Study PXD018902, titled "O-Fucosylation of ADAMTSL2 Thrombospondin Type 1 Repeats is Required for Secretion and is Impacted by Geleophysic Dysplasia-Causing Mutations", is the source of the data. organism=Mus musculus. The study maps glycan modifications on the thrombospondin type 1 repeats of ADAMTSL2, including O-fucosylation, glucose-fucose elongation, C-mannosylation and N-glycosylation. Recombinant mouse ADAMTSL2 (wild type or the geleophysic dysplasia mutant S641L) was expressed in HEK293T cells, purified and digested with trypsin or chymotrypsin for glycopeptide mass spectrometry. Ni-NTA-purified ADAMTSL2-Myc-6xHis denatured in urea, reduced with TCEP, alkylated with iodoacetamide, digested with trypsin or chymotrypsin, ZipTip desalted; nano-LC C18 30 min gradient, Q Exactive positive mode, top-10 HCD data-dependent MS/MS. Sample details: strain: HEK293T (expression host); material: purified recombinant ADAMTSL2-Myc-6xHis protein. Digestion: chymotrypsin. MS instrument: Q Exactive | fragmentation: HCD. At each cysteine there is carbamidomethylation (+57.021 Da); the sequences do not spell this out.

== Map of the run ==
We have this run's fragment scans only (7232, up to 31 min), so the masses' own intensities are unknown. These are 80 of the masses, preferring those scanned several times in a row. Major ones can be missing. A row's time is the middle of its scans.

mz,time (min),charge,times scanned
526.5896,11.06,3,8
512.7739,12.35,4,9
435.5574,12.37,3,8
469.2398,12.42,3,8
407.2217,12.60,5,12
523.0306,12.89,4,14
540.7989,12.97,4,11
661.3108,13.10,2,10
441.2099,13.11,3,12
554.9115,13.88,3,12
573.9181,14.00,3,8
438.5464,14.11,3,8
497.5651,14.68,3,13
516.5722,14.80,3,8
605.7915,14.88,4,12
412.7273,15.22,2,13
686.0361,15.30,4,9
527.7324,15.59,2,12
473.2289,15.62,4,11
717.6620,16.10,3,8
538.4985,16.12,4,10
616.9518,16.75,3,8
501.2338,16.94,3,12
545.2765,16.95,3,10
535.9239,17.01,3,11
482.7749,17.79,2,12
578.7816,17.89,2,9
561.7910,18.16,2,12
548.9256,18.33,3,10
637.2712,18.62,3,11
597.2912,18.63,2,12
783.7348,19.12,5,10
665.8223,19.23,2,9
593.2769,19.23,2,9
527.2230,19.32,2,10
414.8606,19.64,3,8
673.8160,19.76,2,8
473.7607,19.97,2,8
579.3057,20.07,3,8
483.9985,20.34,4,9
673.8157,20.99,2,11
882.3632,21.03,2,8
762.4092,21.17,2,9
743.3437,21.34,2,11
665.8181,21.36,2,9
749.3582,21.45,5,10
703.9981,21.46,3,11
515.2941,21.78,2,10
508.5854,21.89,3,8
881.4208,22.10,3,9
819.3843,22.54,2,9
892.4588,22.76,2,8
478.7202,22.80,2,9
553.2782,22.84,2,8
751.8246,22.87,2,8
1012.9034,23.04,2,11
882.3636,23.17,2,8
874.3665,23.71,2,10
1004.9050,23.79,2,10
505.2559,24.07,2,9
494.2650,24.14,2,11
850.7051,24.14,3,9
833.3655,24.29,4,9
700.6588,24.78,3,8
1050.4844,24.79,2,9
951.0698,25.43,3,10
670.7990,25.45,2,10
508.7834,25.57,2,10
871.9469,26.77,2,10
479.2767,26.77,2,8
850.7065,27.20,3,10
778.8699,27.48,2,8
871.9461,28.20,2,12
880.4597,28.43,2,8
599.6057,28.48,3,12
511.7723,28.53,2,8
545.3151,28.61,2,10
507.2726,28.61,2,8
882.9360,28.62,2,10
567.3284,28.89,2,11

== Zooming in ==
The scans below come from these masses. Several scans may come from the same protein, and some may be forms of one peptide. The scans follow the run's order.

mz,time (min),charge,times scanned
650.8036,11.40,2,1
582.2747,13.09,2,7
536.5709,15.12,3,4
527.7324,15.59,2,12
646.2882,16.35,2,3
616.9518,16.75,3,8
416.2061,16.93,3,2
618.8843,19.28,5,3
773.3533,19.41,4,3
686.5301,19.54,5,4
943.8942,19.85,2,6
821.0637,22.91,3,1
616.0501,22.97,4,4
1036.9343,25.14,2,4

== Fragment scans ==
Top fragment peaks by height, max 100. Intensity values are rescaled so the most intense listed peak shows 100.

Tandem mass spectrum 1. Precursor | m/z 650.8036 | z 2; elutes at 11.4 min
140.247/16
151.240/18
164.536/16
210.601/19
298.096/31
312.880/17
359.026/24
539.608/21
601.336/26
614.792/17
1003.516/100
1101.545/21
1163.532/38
Assigned peaks:
- 601.336: y5
- 1003.516: y9
- 1163.532: y10 +C
- 298.096: b2 +HC
Best hit: HCSTVDGQRQL, probable
From: ADAMTS-like protein 2 (Adamtsl2, Q7TSK7)

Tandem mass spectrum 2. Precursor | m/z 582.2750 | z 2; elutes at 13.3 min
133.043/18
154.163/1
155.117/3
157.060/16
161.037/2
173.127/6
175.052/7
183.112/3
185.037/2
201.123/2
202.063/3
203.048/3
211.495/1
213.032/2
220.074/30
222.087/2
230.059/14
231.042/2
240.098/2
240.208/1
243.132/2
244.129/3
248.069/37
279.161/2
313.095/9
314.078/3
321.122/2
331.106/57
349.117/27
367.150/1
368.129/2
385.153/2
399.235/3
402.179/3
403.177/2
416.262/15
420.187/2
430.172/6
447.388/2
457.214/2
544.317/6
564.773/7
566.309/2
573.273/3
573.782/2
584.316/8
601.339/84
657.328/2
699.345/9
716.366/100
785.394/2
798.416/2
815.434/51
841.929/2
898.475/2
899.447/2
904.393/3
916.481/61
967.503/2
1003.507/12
Assigned peaks:
- 416.262: y3 +RQL
- 544.317: y4 +Q
- 601.339: y5 +G
- 716.366: y6 +D
- 815.434: y7 +V
- 916.481: y8 +T
- 1003.507: y9 +S
- 248.069: b2 +CS
- 349.117: b3 +T
- 904.393: b8
- 243.132: y2-NH3
- 399.235: y3-NH3
- 584.316: y5-NH3
- 699.345: y6-NH3
- 898.475: y8-H2O
- 899.447: y8-NH3
- 230.059: b2-H2O
- 331.106: b3-H2O
- 430.172: b4-H2O
- 133.043: a1
- 220.074: a2
- 321.122: a3
- 573.273: precursor-H2O++
- 173.127: internal TV-CO
- 183.112: internal TV-H2O
- 201.123: internal TV
- 403.177: internal STVD
- 457.214: internal DGQR
Best hit: CSTVDGQRQL, secure
From: ADAMTS-like protein 2 (Adamtsl2, Q7TSK7)

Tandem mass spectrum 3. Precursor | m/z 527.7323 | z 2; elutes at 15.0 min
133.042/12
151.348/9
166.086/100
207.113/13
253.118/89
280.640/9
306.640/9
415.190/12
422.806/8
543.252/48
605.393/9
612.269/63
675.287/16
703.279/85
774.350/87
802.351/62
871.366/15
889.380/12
Assigned peaks:
- 166.086: y1 +F
- 253.118: y2 +S
- 415.190: b3 +REE
- 543.252: b4 +Q
- 703.279: b5 +C
- 802.351: b6 +V
- 889.380: b7 +S
- 871.366: b7-H2O
- 675.287: a5
- 774.350: a6
- 133.042: C(cam) immonium
Best hit: REEQCVSF, secure
From: ADAMTS-like protein 2 (Adamtsl2, Q7TSK7)

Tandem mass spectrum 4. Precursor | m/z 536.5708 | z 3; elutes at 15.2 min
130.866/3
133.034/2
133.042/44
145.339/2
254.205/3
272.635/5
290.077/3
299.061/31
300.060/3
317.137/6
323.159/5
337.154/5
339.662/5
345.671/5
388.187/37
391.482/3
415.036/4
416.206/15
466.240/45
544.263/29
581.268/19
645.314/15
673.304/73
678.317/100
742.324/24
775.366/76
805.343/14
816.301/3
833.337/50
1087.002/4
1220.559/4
Assigned peaks:
- 466.240: y4
- 581.268: y5 +D
- 678.317: y6 +P
- 339.662: y6++
- 775.366: y7 +P
- 388.187: y7++
- 317.137: b2 +CR
- 416.206: b3 +V
- 544.263: b4 +Q
- 272.635: b4++
- 673.304: b5 +E
- 337.154: b5++
- 833.337: b6 +C
- 816.301: b6-NH3
- 133.042: a1
- 645.314: a5
- 805.343: a6
- 290.077: internal EC
Best hit: CRVQECPPDGRSF, secure
From: ADAMTS-like protein 2 (Adamtsl2, Q7TSK7)

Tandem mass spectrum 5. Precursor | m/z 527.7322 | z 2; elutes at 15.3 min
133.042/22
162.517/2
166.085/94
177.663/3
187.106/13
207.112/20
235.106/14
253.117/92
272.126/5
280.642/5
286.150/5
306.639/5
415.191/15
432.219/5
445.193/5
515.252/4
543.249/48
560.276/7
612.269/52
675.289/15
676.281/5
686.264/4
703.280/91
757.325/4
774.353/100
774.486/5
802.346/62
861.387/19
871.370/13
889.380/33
Same precursor as scan 3 and at about the same time. The peaks in common include that scan's b3, b4, b5, b6, b7, y1 and y2.
Assigned peaks:
- 166.085: y1 +F
- 253.117: y2 +S
- 286.150: b2 +RE
- 415.191: b3 +E
- 543.249: b4 +Q
- 272.126: b4++
- 703.280: b5 +C
- 802.346: b6 +V
- 889.380: b7 +S
- 445.193: b7++
- 235.106: y2-H2O
- 871.370: b7-H2O
- 515.252: a4
- 675.289: a5
- 774.353: a6
- 861.387: a7
- 187.106: internal VS
- 133.042: C(cam) immonium
Best hit: REEQCVSF, secure
From: ADAMTS-like protein 2 (Adamtsl2, Q7TSK7)

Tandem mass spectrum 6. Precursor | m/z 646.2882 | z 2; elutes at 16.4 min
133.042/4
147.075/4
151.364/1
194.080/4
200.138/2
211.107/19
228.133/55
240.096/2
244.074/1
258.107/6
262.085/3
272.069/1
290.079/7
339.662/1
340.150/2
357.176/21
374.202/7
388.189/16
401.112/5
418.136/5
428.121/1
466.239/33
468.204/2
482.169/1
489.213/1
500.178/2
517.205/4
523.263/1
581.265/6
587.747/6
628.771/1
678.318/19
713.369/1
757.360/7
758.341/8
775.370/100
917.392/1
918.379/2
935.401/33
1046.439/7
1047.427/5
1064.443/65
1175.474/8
Compared with scan 4, the neutral mass is about 316.13 Da lighter. Recurring here: scan 4's y4, y5, y6, y6++, y7 and y7++. Shifted by that mass: scan 4's b4 to 228.133 (b2 here), b5 to 357.176 (b3 here), b6 to 517.205 (b4 here).
Assigned peaks:
- 466.239: y4
- 581.265: y5 +D
- 678.318: y6 +P
- 339.662: y6++
- 775.370: y7 +P
- 388.189: y7++
- 935.401: y8 +C
- 468.204: y8++
- 1064.443: y9 +E
- 228.133: b2 +VQ
- 357.176: b3 +E
- 517.205: b4 +C
- 757.360: y7-H2O
- 758.341: y7-NH3
- 917.392: y8-H2O
- 918.379: y8-NH3
- 1046.439: y9-H2O
- 1175.474: y10-NH3
- 587.747: y10-H2O++
- 211.107: b2-NH3
- 340.150: b3-NH3
- 500.178: b4-NH3
- 200.138: a2
- 489.213: a4
- 240.096: internal QE-H2O
- 258.107: internal QE
- 262.085: internal EC-CO
- 272.069: internal EC-H2O
- 290.079: internal EC
- 418.136: internal QEC
- 523.263: internal PPDGR
- 133.042: C(cam) immonium
Best hit: VQECPPDGRSF, secure
From: ADAMTS-like protein 2 (Adamtsl2, Q7TSK7)

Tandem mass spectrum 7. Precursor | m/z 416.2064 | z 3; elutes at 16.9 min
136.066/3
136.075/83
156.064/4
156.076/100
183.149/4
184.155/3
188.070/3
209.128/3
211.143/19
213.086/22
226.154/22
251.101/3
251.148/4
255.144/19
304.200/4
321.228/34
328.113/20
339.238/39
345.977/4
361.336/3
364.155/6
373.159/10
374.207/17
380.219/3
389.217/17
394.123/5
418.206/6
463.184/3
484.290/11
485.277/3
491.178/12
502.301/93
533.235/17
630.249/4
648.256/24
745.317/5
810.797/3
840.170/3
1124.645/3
Assigned peaks:
- 156.076: y1 +H
- 255.144: y2 +V
- 418.206: y3 +Y
- 533.235: y4 +D
- 648.256: y5 +D
- 745.317: y6 +P
- 373.159: y6++
- 226.154: b2 +KP
- 339.238: b3 +L
- 502.301: b4 +Y
- 630.249: y5-H2O
- 364.155: y6-H2O++
- 209.128: b2-NH3
- 321.228: b3-H2O
- 484.290: b4-H2O
- 485.277: b4-NH3
- 183.149: internal PL-CO
- 211.143: internal PL
- 213.086: internal PD
- 328.113: internal PDD
- 374.207: internal PLY
- 394.123: internal DDY
- 491.178: internal YPDD
- 136.075: Y immonium
Best hit: KPLYPDDYVH, secure
From: ADAMTS-like protein 2 (Adamtsl2, Q7TSK7)

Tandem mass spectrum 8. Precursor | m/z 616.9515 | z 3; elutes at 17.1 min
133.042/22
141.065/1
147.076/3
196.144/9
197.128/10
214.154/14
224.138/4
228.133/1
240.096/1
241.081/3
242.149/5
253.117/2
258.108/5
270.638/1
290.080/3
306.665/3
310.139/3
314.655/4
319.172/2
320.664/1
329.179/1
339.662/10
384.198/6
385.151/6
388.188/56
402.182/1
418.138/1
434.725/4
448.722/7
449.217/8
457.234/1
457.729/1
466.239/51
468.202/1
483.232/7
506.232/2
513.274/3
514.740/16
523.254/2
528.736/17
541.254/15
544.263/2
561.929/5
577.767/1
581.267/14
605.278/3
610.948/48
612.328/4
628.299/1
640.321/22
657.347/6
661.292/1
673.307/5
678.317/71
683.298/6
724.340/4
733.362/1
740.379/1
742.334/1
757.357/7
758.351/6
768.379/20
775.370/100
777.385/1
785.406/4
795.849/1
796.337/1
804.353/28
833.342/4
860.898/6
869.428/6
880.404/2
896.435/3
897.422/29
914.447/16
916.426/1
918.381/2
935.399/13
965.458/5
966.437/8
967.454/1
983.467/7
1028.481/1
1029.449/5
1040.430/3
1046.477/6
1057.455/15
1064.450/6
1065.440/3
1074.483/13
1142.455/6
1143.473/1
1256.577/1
Against scan 4, the neutral mass is about 241.14 Da heavier. Shared peaks include scan 4's y4, y5, y6, y6++, y7 and y7++. Shifted by that mass, divided by the ion's charge: that scan's b3 to 657.347 (b5 here), b4 to 785.406 (b6 here), b5 to 914.447 (b7 here), b5++ to 457.729 (b7++ here), b6 to 1074.483 (b8 here).
Assigned peaks:
- 253.117: y2 +SF
- 466.239: y4 +GR
- 581.267: y5 +D
- 678.317: y6 +P
- 339.662: y6++
- 775.370: y7 +P
- 388.188: y7++
- 935.399: y8 +C
- 468.202: y8++
- 1064.450: y9 +E
- 724.340: y12++ +RVQ
- 804.353: y13++ +C
- 860.898: y14++ +L
- 242.149: b2 +QL
- 402.182: b3 +C
- 657.347: b5 +RV
- 329.179: b5++
- 785.406: b6 +Q
- 914.447: b7 +E
- 457.729: b7++
- 1074.483: b8 +C
- 449.217: y4-NH3
- 661.292: y6-NH3
- 757.357: y7-H2O
- 758.351: y7-NH3
- 918.381: y8-NH3
- 224.138: b2-H2O
- 385.151: b3-NH3
- 541.254: b4-NH3
- 270.638: b4-H2O++
- 640.321: b5-NH3
- 320.664: b5-NH3++
- 768.379: b6-NH3
- 384.198: b6-H2O++
- 896.435: b7-H2O
- 897.422: b7-NH3
- 448.722: b7-H2O++
- 1057.455: b8-NH3
- 528.736: b8-H2O++
- 683.298: b11-H2O++
- 214.154: a2
- 1046.477: a8
- 610.948: precursor-H2O+++
- 228.133: internal VQ
- 240.096: internal QE-H2O
- 258.108: internal QE
- 290.080: internal EC
- 310.139: internal PPD
- 418.138: internal QEC
- 513.274: internal RVQE
- 544.263: internal CRVQ
- 133.042: C(cam) immonium
Best hit: QLCRVQECPPDGRSF, secure
From: ADAMTS-like protein 2 (Adamtsl2, Q7TSK7)

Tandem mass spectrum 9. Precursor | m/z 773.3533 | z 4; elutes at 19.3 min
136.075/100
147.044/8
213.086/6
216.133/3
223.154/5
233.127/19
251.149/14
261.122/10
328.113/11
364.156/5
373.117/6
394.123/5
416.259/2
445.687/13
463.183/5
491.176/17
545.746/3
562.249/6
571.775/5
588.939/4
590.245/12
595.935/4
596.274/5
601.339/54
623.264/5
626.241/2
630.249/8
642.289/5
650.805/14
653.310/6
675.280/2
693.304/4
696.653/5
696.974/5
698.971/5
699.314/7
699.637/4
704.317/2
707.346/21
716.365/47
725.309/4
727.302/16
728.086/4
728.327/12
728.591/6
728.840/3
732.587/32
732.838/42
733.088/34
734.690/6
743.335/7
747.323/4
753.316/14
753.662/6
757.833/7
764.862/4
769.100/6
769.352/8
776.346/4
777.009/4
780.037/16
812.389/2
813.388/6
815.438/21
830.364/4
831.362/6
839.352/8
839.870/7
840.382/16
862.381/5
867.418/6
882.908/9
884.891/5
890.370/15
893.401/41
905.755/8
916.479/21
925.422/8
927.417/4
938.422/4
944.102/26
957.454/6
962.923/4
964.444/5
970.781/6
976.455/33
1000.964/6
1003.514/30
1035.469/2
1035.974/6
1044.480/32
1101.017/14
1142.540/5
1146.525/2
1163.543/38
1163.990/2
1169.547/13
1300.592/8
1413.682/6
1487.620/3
Against scan 1, this peptide measures about 1789.79 Da heavier. Recurring here: scan 1's y5, y9 and y10.
Assigned peaks:
- 416.259: y3 +RQL
- 601.339: y5 +GQ
- 716.365: y6 +D
- 815.438: y7 +V
- 916.479: y8 +T
- 1003.514: y9 +S
- 1163.543: y10 +C
- 1300.592: y11 +H
- 650.805: y11++
- 1413.682: y12 +L
- 707.346: y12++
- 764.862: y13++ +D
- 893.401: y15++ +PC
- 595.935: y15+++
- 957.454: y16++ +K
- 1000.964: y17++ +S
- 1044.480: y18++ +S
- 696.653: y18+++
- 1101.017: y19++ +I
- 1169.547: y20++ +H
- 780.037: y20+++
- 867.418: y22+++ +YV
- 905.755: y23+++ +D
- 944.102: y24+++ +D
- 976.455: y25+++ +P
- 732.587: y25++++
- 261.122: b2 +YP
- 491.176: b4 +DD
- 753.316: b6 +YV
- 890.370: b7 +H
- 445.687: b7++
- 545.746: b9++ +IS
- 653.310: b11++ +SK
- 839.352: b14++ +PCD
- 964.444: b16++ +LH
- 1146.525: y10-NH3
- 642.289: y11-NH3++
- 884.891: y15-NH3++
- 1035.469: y18-H2O++
- 1035.974: y18-NH3++
- 830.364: b14-H2O++
- 233.127: a2
- 463.183: a4
- 725.309: a6
- 769.100: precursor-NH3++++
- 213.086: internal PD
- 216.133: internal SK
- 223.154: internal HI-CO
- 251.149: internal HI
- 328.113: internal PDD
- 373.117: internal PCD
- 394.123: internal DDY
- 590.245: internal PDDYV
- 727.302: internal PDDYVH
- 136.075: Y immonium
- 596.274: y15+++ M+1
- 732.838: y25++++ M+1
- 733.088: y25++++ M+2
- 769.352: precursor-NH3++++ M+1
Best hit: YPDDYVHISSKPCDLHCSTVDGQRQL, secure
From: ADAMTS-like protein 2 (Adamtsl2, Q7TSK7)

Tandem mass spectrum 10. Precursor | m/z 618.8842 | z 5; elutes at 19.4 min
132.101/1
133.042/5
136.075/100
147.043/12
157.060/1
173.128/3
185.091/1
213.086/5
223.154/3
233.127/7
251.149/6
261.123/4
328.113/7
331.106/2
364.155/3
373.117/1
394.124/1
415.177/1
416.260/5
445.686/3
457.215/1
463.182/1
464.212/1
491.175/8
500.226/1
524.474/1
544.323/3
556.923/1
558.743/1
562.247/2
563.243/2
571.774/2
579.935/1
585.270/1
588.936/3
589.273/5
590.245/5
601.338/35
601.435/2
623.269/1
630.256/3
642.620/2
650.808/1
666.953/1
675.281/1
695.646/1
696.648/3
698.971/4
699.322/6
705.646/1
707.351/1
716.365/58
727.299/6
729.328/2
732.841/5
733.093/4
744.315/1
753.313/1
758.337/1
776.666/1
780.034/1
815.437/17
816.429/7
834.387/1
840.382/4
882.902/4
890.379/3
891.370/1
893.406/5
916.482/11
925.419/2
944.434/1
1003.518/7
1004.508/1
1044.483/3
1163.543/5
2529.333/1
Same neutral mass as scan 9, in a different charge state and at about the same time. The peaks in common include scan 9's y8, y9, y10, y11++, y12++, y15++, y18++ and y20+++.
Assigned peaks:
- 132.101: y1 +L
- 416.260: y3 +RQ
- 544.323: y4 +Q
- 601.338: y5 +G
- 716.365: y6 +D
- 815.437: y7 +V
- 916.482: y8 +T
- 1003.518: y9 +S
- 1163.543: y10 +C
- 650.808: y11++ +H
- 707.351: y12++ +L
- 893.406: y15++ +PCD
- 1044.483: y18++ +SSK
- 780.034: y20+++ +HI
- 261.123: b2 +YP
- 491.175: b4 +DD
- 753.313: b6 +YV
- 890.379: b7 +H
- 445.686: b7++
- 589.273: b10++ +ISS
- 696.648: b17+++
- 944.434: b24+++
- 233.127: a2
- 463.182: a4
- 185.091: internal PD-CO
- 213.086: internal PD
- 223.154: internal HI-CO
- 251.149: internal HI
- 328.113: internal PDD
- 373.117: internal PCD
- 394.124: internal DDY
- 457.215: internal DGQR
- 590.245: internal PDDYV
- 133.042: C(cam) immonium
- 136.075: Y immonium
Best hit: YPDDYVHISSKPCDLHCSTVDGQRQL, secure
From: ADAMTS-like protein 2 (Adamtsl2, Q7TSK7)

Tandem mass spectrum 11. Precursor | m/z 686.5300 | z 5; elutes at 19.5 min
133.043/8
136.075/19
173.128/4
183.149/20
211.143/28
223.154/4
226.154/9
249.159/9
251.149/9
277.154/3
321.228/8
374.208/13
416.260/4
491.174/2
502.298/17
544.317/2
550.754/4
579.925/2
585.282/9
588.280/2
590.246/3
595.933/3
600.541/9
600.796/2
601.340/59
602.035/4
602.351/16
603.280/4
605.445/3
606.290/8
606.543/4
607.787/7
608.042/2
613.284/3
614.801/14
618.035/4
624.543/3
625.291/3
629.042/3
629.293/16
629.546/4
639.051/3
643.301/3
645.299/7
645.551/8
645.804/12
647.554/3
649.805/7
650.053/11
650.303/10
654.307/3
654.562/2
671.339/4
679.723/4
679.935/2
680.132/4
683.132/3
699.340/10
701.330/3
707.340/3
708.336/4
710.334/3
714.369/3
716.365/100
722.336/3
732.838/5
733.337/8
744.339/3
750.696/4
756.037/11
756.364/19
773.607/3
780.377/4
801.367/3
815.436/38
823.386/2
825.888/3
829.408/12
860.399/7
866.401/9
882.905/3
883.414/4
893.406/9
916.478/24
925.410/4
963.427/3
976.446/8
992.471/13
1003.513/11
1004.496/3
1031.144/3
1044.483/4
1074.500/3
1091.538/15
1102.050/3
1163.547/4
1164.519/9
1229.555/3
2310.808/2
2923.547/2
Against scan 10, the neutral mass is about 338.23 Da heavier. The peaks in common include scan 10's y6, y7, y8, y9, y10, y12++, y15++ and y18++. Moved by the same mass, divided by the ion's charge: that scan's b4 to 829.408 (b7 here), b6 to 1091.538 (b9 here), b7++ to 614.801 (b10++ here).
Assigned peaks:
- 416.260: y3 +RQL
- 544.317: y4 +Q
- 601.340: y5 +G
- 716.365: y6 +D
- 815.436: y7 +V
- 916.478: y8 +T
- 1003.513: y9 +S
- 1163.547: y10 +C
- 707.340: y12++ +LH
- 893.406: y15++ +PCD
- 595.933: y15+++
- 1044.483: y18++ +SSK
- 976.446: y25+++
- 226.154: b2 +KP
- 502.298: b4 +LY
- 714.369: b6 +PD
- 829.408: b7 +D
- 992.471: b8 +Y
- 1091.538: b9 +V
- 614.801: b10++ +H
- 671.339: b11++ +I
- 756.037: b19+++
- 699.340: y6-NH3
- 321.228: b3-H2O
- 1074.500: b9-NH3
- 606.290: b10-NH3++
- 683.132: precursor-NH3^5
- 183.149: internal PL-CO
- 211.143: internal PL
- 223.154: internal HI-CO
- 249.159: internal LY-CO
- 251.149: internal HI
- 277.154: internal LY
- 374.208: internal PLY
- 491.174: internal YPDD
- 590.246: internal PDDYV
- 133.043: C(cam) immonium
- 136.075: Y immonium
Best hit: KPLYPDDYVHISSKPCDLHCSTVDGQRQL, secure
From: ADAMTS-like protein 2 (Adamtsl2, Q7TSK7)

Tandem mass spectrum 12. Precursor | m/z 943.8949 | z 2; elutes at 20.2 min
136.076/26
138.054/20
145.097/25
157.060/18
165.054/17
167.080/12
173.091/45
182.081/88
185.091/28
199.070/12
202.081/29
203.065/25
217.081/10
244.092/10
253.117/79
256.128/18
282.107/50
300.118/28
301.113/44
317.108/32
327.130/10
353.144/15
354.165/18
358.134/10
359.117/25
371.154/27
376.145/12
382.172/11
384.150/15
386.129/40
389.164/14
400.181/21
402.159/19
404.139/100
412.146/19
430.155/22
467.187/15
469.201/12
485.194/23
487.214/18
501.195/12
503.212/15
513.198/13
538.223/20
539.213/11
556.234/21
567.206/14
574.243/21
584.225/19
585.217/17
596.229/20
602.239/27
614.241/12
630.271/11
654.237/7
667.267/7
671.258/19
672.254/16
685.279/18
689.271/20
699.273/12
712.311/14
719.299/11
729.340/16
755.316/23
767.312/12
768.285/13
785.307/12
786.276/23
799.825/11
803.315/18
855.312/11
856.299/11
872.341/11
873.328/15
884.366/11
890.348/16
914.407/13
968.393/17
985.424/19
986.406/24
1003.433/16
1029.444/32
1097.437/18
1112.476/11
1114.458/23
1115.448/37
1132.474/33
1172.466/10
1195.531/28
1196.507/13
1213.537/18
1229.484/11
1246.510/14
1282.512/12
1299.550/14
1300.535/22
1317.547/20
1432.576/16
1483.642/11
Assigned peaks:
- 182.081: y1 +Y
- 253.117: y2 +A
- 354.165: y3 +T
- 755.316: y8
- 884.366: y9 +E
- 1483.642: y15
- 203.065: b2 +SD
- 317.108: b3 +N
- 404.139: b4 +S
- 501.195: b5 +P
- 602.239: b6 +T
- 689.271: b7 +S
- 803.315: b8 +N
- 890.348: b9 +S
- 1003.433: b10 +L
- 1132.474: b11 +E
- 1246.510: b13 +GG
- 1317.547: b14 +A
- 1432.576: b15 +D
- 386.129: b4-H2O
- 584.225: b6-H2O
- 585.217: b6-NH3
- 671.258: b7-H2O
- 785.307: b8-H2O
- 872.341: b9-H2O
- 873.328: b9-NH3
- 985.424: b10-H2O
- 986.406: b10-NH3
- 1114.458: b11-H2O
- 1115.448: b11-NH3
- 1172.466: b12-NH3
- 1229.484: b13-NH3
- 1299.550: b14-H2O
- 1300.535: b14-NH3
- 376.145: a4
- 574.243: a6
- 145.097: internal TA-CO
- 167.080: internal SP-H2O
- 173.091: internal TA
- 185.091: internal SP
- 199.070: internal DT-H2O
- 202.081: internal NS
- 217.081: internal DT
- 244.092: internal EGG
- 301.113: internal GGAD
- 389.164: internal ADTT
- 400.181: internal NSPT
- 487.214: internal PTSNS
- 136.076: Y immonium
Best hit: SDNSPTSNSLEGGADTTAY, secure
From: ADAMTS-like protein 2 (Adamtsl2, Q7TSK7)

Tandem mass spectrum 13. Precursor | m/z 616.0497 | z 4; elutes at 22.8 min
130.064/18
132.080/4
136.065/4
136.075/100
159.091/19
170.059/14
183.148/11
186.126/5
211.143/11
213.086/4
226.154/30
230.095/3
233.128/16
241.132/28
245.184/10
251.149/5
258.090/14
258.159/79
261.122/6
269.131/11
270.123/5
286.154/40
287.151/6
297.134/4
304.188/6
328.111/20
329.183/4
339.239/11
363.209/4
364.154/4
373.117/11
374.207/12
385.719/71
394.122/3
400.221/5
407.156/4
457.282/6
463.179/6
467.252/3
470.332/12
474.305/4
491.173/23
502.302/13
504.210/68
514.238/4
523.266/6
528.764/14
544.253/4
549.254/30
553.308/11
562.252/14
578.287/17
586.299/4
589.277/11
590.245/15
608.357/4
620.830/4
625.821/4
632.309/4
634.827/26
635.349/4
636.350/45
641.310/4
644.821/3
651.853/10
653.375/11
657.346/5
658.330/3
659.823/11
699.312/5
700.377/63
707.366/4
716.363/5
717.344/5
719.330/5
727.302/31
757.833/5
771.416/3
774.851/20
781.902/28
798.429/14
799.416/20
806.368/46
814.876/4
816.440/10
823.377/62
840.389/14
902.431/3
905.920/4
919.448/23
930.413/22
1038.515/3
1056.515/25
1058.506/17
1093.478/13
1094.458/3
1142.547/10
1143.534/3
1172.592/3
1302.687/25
Assigned peaks:
- 407.156: y3 +CDL
- 504.210: y4 +P
- 632.309: y5 +K
- 719.330: y6 +S
- 806.368: y7 +S
- 919.448: y8 +I
- 1056.515: y9 +H
- 528.764: y9++
- 578.287: y10++ +V
- 659.823: y11++ +Y
- 717.344: y12++ +D
- 774.851: y13++ +D
- 823.377: y14++ +P
- 549.254: y14+++
- 641.310: y16+++ +LY
- 716.363: y18+++ +KP
- 653.375: b5
- 816.440: b6 +Y
- 1143.534: b9 +PDD
- 902.431: y8-NH3
- 1038.515: y9-H2O
- 814.876: y14-NH3++
- 297.134: b2-H2O
- 523.266: b4-NH3
- 636.350: b5-NH3
- 798.429: b6-H2O
- 799.416: b6-NH3
- 287.151: a2
- 328.111: internal PDD
- 339.239: internal KPL
- 373.117: internal PCD
- 374.207: internal PLY
- 394.122: internal DDY
- 400.221: internal SSKP
- 491.173: internal YPDD
- 502.302: internal KPLY
- 590.245: internal PDDYV
- 727.302: internal PDDYVH
- 136.075: Y immonium
- 159.091: W immonium
Best hit: QWKPLYPDDYVHISSKPCDL, secure
From: ADAMTS-like protein 2 (Adamtsl2, Q7TSK7)

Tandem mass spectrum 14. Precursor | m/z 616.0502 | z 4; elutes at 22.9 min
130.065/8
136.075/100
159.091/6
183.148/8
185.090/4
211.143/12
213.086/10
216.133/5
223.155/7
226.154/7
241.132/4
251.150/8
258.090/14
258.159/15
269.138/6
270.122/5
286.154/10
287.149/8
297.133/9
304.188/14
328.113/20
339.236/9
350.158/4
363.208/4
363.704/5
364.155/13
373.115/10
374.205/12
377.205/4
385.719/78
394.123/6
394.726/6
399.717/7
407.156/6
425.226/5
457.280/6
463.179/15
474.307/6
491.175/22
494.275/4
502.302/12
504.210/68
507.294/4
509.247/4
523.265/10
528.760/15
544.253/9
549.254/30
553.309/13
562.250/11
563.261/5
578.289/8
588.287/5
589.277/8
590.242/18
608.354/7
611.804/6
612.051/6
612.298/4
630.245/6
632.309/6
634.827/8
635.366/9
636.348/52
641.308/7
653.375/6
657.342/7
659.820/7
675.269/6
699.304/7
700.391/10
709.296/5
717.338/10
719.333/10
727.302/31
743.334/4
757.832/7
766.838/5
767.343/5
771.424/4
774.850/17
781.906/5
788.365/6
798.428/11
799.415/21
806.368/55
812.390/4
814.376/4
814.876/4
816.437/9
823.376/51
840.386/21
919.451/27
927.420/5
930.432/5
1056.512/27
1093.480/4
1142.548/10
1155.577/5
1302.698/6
The same precursor as scan 13 and at about the same time. Recurring here: that scan's y9++, y10++, y11++, y12++, y13++, y14++, y14+++ and y16+++.
Assigned peaks:
- 407.156: y3 +CDL
- 504.210: y4 +P
- 632.309: y5 +K
- 719.333: y6 +S
- 806.368: y7 +S
- 919.451: y8 +I
- 1056.512: y9 +H
- 528.760: y9++
- 1155.577: y10 +V
- 578.289: y10++
- 659.820: y11++ +Y
- 717.338: y12++ +D
- 774.850: y13++ +D
- 823.376: y14++ +P
- 549.254: y14+++
- 641.308: y16+++ +LY
- 653.375: b5
- 816.437: b6 +Y
- 814.376: y14-H2O++
- 297.133: b2-H2O
- 425.226: b3-H2O
- 523.265: b4-NH3
- 635.366: b5-H2O
- 636.348: b5-NH3
- 798.428: b6-H2O
- 799.415: b6-NH3
- 399.717: b6-H2O++
- 287.149: a2
- 183.148: internal PL-CO
- 185.090: internal PD-CO
- 211.143: internal PL
- 213.086: internal PD
- 216.133: internal SK
- 223.155: internal HI-CO
- 226.154: internal KP
- 251.150: internal HI
- 258.090: internal PC
- 328.113: internal PDD
- 339.236: internal KPL
- 373.115: internal PCD
- 374.205: internal PLY
- 394.123: internal DDY
- 491.175: internal YPDD
- 502.302: internal KPLY
- 590.242: internal PDDYV
- 727.302: internal PDDYVH
- 136.075: Y immonium
- 159.091: W immonium
- 814.876: y14-H2O++ M+1
Best hit: QWKPLYPDDYVHISSKPCDL, secure
From: ADAMTS-like protein 2 (Adamtsl2, Q7TSK7)

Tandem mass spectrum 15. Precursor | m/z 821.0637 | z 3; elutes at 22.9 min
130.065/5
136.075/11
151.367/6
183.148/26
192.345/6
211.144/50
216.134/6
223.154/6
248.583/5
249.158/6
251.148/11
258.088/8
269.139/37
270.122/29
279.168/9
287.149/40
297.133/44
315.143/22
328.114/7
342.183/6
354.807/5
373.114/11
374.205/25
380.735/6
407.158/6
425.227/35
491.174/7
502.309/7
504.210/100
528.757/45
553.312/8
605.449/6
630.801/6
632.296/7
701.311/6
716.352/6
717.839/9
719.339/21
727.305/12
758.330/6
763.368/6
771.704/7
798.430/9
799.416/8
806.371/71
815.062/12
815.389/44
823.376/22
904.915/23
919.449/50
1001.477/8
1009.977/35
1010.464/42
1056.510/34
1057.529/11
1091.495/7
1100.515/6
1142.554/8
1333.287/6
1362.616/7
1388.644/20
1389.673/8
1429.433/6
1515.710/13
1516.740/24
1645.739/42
The same neutral mass as scan 13, at another charge and at about the same time. Recurring here: scan 13's y5, y6, y7, y8, y9, y9++, y14++ and y18+++.
Assigned peaks:
- 407.158: y3 +CDL
- 504.210: y4 +P
- 632.296: y5 +K
- 719.339: y6 +S
- 806.371: y7 +S
- 919.449: y8 +I
- 1056.510: y9 +H
- 528.757: y9++
- 1645.739: y14
- 823.376: y14++
- 904.915: y15++ +Y
- 1009.977: y17++ +PL
- 716.352: y18+++ +K
- 315.143: b2 +QW
- 297.133: b2-H2O
- 425.227: b3-H2O
- 798.430: b6-H2O
- 799.416: b6-NH3
- 1388.644: b11-NH3
- 287.149: a2
- 815.062: precursor-H2O+++
- 815.389: precursor-NH3+++
- 183.148: internal PL-CO
- 211.144: internal PL
- 216.134: internal SK
- 223.154: internal HI-CO
- 251.148: internal HI
- 258.088: internal PC
- 328.114: internal PDD
- 373.114: internal PCD
- 374.205: internal PLY
- 491.174: internal YPDD
- 701.311: internal PLYPDD
- 727.305: internal PDDYVH
- 136.075: Y immonium
Best hit: QWKPLYPDDYVHISSKPCDL, secure
From: ADAMTS-like protein 2 (Adamtsl2, Q7TSK7)

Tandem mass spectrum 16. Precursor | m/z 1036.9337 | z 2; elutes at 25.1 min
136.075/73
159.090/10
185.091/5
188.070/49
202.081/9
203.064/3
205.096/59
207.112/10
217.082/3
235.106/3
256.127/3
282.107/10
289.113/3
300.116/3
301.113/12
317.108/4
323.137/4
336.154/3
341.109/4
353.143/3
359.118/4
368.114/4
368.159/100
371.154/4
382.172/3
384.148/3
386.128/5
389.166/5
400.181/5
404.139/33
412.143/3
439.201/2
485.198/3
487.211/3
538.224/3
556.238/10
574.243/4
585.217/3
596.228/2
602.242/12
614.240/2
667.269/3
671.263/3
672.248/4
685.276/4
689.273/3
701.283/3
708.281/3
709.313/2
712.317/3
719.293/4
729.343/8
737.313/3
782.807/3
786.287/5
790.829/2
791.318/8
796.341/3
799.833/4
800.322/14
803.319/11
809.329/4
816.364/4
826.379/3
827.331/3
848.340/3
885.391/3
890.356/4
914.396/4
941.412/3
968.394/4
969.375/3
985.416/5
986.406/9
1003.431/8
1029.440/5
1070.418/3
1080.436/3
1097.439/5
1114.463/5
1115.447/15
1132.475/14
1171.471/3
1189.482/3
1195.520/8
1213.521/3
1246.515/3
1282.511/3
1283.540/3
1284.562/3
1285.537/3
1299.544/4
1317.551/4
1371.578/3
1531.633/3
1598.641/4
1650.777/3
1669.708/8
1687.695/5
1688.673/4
Relative to scan 12, this peptide measures about 186.08 Da heavier. Recurring here: that scan's b6, b7, b8, b9, b10, b11, b13 and b14. Shifted by that mass: that scan's y1 to 368.159 (y2 here), y2 to 439.201 (y3 here), y8 to 941.412 (y9 here), y15 to 1669.708 (y16 here).
Assigned peaks:
- 205.096: y1 +W
- 368.159: y2 +Y
- 439.201: y3 +A
- 941.412: y9
- 1669.708: y16
- 203.064: b2 +SD
- 317.108: b3 +N
- 404.139: b4 +S
- 602.242: b6 +PT
- 689.273: b7 +S
- 803.319: b8 +N
- 890.356: b9 +S
- 1003.431: b10 +L
- 1132.475: b11 +E
- 1189.482: b12 +G
- 1246.515: b13 +G
- 1317.551: b14 +A
- 386.128: b4-H2O
- 585.217: b6-NH3
- 671.263: b7-H2O
- 672.248: b7-NH3
- 786.287: b8-NH3
- 985.416: b10-H2O
- 986.406: b10-NH3
- 1114.463: b11-H2O
- 1115.447: b11-NH3
- 1171.471: b12-H2O
- 1299.544: b14-H2O
- 1687.695: b18-H2O
- 1688.673: b18-NH3
- 289.113: a3
- 574.243: a6
- 185.091: internal SP
- 202.081: internal NS
- 207.112: internal AY-CO
- 217.082: internal DT
- 235.106: internal AY
- 301.113: internal GGAD
- 336.154: internal TAY
- 389.166: internal ADTT
- 400.181: internal NSPT
- 487.211: internal PTSNS
- 136.075: Y immonium
- 159.090: W immonium
Best hit: SDNSPTSNSLEGGADTTAYW, secure
From: ADAMTS-like protein 2 (Adamtsl2, Q7TSK7)

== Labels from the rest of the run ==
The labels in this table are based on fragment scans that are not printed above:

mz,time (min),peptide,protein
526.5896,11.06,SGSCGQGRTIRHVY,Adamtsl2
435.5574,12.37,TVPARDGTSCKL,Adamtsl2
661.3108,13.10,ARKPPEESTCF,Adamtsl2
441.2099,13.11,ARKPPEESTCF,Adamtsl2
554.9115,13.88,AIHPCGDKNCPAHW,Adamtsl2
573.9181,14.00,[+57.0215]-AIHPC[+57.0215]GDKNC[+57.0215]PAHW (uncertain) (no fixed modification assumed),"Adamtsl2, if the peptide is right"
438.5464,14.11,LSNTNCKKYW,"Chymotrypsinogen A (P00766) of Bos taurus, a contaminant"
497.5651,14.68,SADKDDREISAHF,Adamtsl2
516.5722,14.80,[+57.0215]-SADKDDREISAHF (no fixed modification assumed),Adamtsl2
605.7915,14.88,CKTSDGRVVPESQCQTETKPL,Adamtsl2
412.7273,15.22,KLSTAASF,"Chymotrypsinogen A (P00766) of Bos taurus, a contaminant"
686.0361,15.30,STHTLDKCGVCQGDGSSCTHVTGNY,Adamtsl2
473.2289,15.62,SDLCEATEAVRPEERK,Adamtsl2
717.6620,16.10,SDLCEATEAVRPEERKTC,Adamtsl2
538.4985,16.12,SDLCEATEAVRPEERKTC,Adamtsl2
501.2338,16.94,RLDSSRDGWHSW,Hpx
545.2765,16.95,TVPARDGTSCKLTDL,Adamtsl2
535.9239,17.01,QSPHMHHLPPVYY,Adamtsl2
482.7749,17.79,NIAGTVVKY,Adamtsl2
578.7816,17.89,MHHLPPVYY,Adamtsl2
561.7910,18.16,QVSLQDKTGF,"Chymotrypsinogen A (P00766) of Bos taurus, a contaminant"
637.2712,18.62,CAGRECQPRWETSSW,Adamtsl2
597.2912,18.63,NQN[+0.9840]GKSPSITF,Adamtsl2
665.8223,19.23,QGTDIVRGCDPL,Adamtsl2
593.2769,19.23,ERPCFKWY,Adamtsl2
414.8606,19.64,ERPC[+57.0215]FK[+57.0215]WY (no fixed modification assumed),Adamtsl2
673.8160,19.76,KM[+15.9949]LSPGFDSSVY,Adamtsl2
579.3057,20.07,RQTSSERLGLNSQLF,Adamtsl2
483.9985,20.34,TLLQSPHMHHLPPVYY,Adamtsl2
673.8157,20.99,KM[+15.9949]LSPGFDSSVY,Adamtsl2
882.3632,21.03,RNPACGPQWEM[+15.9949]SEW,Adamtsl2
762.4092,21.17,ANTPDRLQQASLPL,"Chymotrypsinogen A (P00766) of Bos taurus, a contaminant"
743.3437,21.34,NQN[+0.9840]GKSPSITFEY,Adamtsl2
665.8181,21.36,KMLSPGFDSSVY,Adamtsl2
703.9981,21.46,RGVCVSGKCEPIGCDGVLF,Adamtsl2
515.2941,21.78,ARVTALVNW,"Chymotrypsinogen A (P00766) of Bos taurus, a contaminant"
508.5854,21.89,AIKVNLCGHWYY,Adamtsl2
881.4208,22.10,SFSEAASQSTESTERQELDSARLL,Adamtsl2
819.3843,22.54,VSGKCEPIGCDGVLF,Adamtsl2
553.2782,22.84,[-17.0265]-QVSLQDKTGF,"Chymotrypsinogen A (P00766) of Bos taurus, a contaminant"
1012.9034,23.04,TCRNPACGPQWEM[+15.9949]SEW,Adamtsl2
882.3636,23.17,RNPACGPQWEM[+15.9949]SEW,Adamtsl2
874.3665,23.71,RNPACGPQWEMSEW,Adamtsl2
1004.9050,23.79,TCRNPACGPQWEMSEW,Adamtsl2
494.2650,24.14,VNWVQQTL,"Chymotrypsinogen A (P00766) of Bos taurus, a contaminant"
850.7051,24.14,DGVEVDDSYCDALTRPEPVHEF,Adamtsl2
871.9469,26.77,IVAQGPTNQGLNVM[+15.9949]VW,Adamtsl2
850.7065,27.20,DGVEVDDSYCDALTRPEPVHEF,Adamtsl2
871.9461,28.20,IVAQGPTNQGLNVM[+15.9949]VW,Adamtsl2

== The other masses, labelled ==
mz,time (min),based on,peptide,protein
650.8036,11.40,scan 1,HCSTVDGQRQL,Adamtsl2
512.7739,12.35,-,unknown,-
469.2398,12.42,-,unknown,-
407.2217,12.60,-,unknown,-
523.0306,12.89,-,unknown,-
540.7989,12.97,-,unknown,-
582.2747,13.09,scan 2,CSTVDGQRQL,Adamtsl2
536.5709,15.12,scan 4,CRVQECPPDGRSF,Adamtsl2
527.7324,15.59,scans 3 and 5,REEQCVSF,Adamtsl2
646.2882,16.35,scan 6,VQECPPDGRSF,Adamtsl2
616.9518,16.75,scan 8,QLCRVQECPPDGRSF,Adamtsl2
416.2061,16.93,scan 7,KPLYPDDYVH,Adamtsl2
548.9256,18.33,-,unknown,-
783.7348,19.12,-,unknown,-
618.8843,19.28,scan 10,YPDDYVHISSKPCDLHCSTVDGQRQL,Adamtsl2
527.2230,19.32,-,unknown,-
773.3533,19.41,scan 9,YPDDYVHISSKPCDLHCSTVDGQRQL,Adamtsl2
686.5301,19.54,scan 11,KPLYPDDYVHISSKPCDLHCSTVDGQRQL,Adamtsl2
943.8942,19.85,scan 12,SDNSPTSNSLEGGADTTAY,Adamtsl2
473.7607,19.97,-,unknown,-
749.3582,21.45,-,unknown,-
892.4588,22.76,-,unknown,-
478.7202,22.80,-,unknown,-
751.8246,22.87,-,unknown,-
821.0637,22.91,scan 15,QWKPLYPDDYVHISSKPCDL,Adamtsl2
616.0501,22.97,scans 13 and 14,QWKPLYPDDYVHISSKPCDL,Adamtsl2
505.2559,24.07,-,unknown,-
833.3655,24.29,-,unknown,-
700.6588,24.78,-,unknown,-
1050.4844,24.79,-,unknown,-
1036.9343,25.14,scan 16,SDNSPTSNSLEGGADTTAYW,Adamtsl2
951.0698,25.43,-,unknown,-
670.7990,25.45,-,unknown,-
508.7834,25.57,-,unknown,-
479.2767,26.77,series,"probably an ethoxylated polymer, in a series 44.026 Da apart in neutral mass",-
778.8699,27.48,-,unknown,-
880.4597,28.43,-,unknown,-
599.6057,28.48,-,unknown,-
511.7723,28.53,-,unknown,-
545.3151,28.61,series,"probably an ethoxylated polymer, in a series 44.026 Da apart in neutral mass",-
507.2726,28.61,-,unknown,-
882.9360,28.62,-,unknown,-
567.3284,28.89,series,"probably an ethoxylated polymer, in a series 44.026 Da apart in neutral mass",-

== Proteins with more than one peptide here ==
- Scans 1, 2, 3, 4, 5, 6, 7, 8, 9, 10, 11, 12, 13, 14, 15 and 16: 12 peptides of ADAMTS-like protein 2 (Adamtsl2, Q7TSK7). These scans cover residues 30-49, 98-120 and 131-161 of its 957 residues.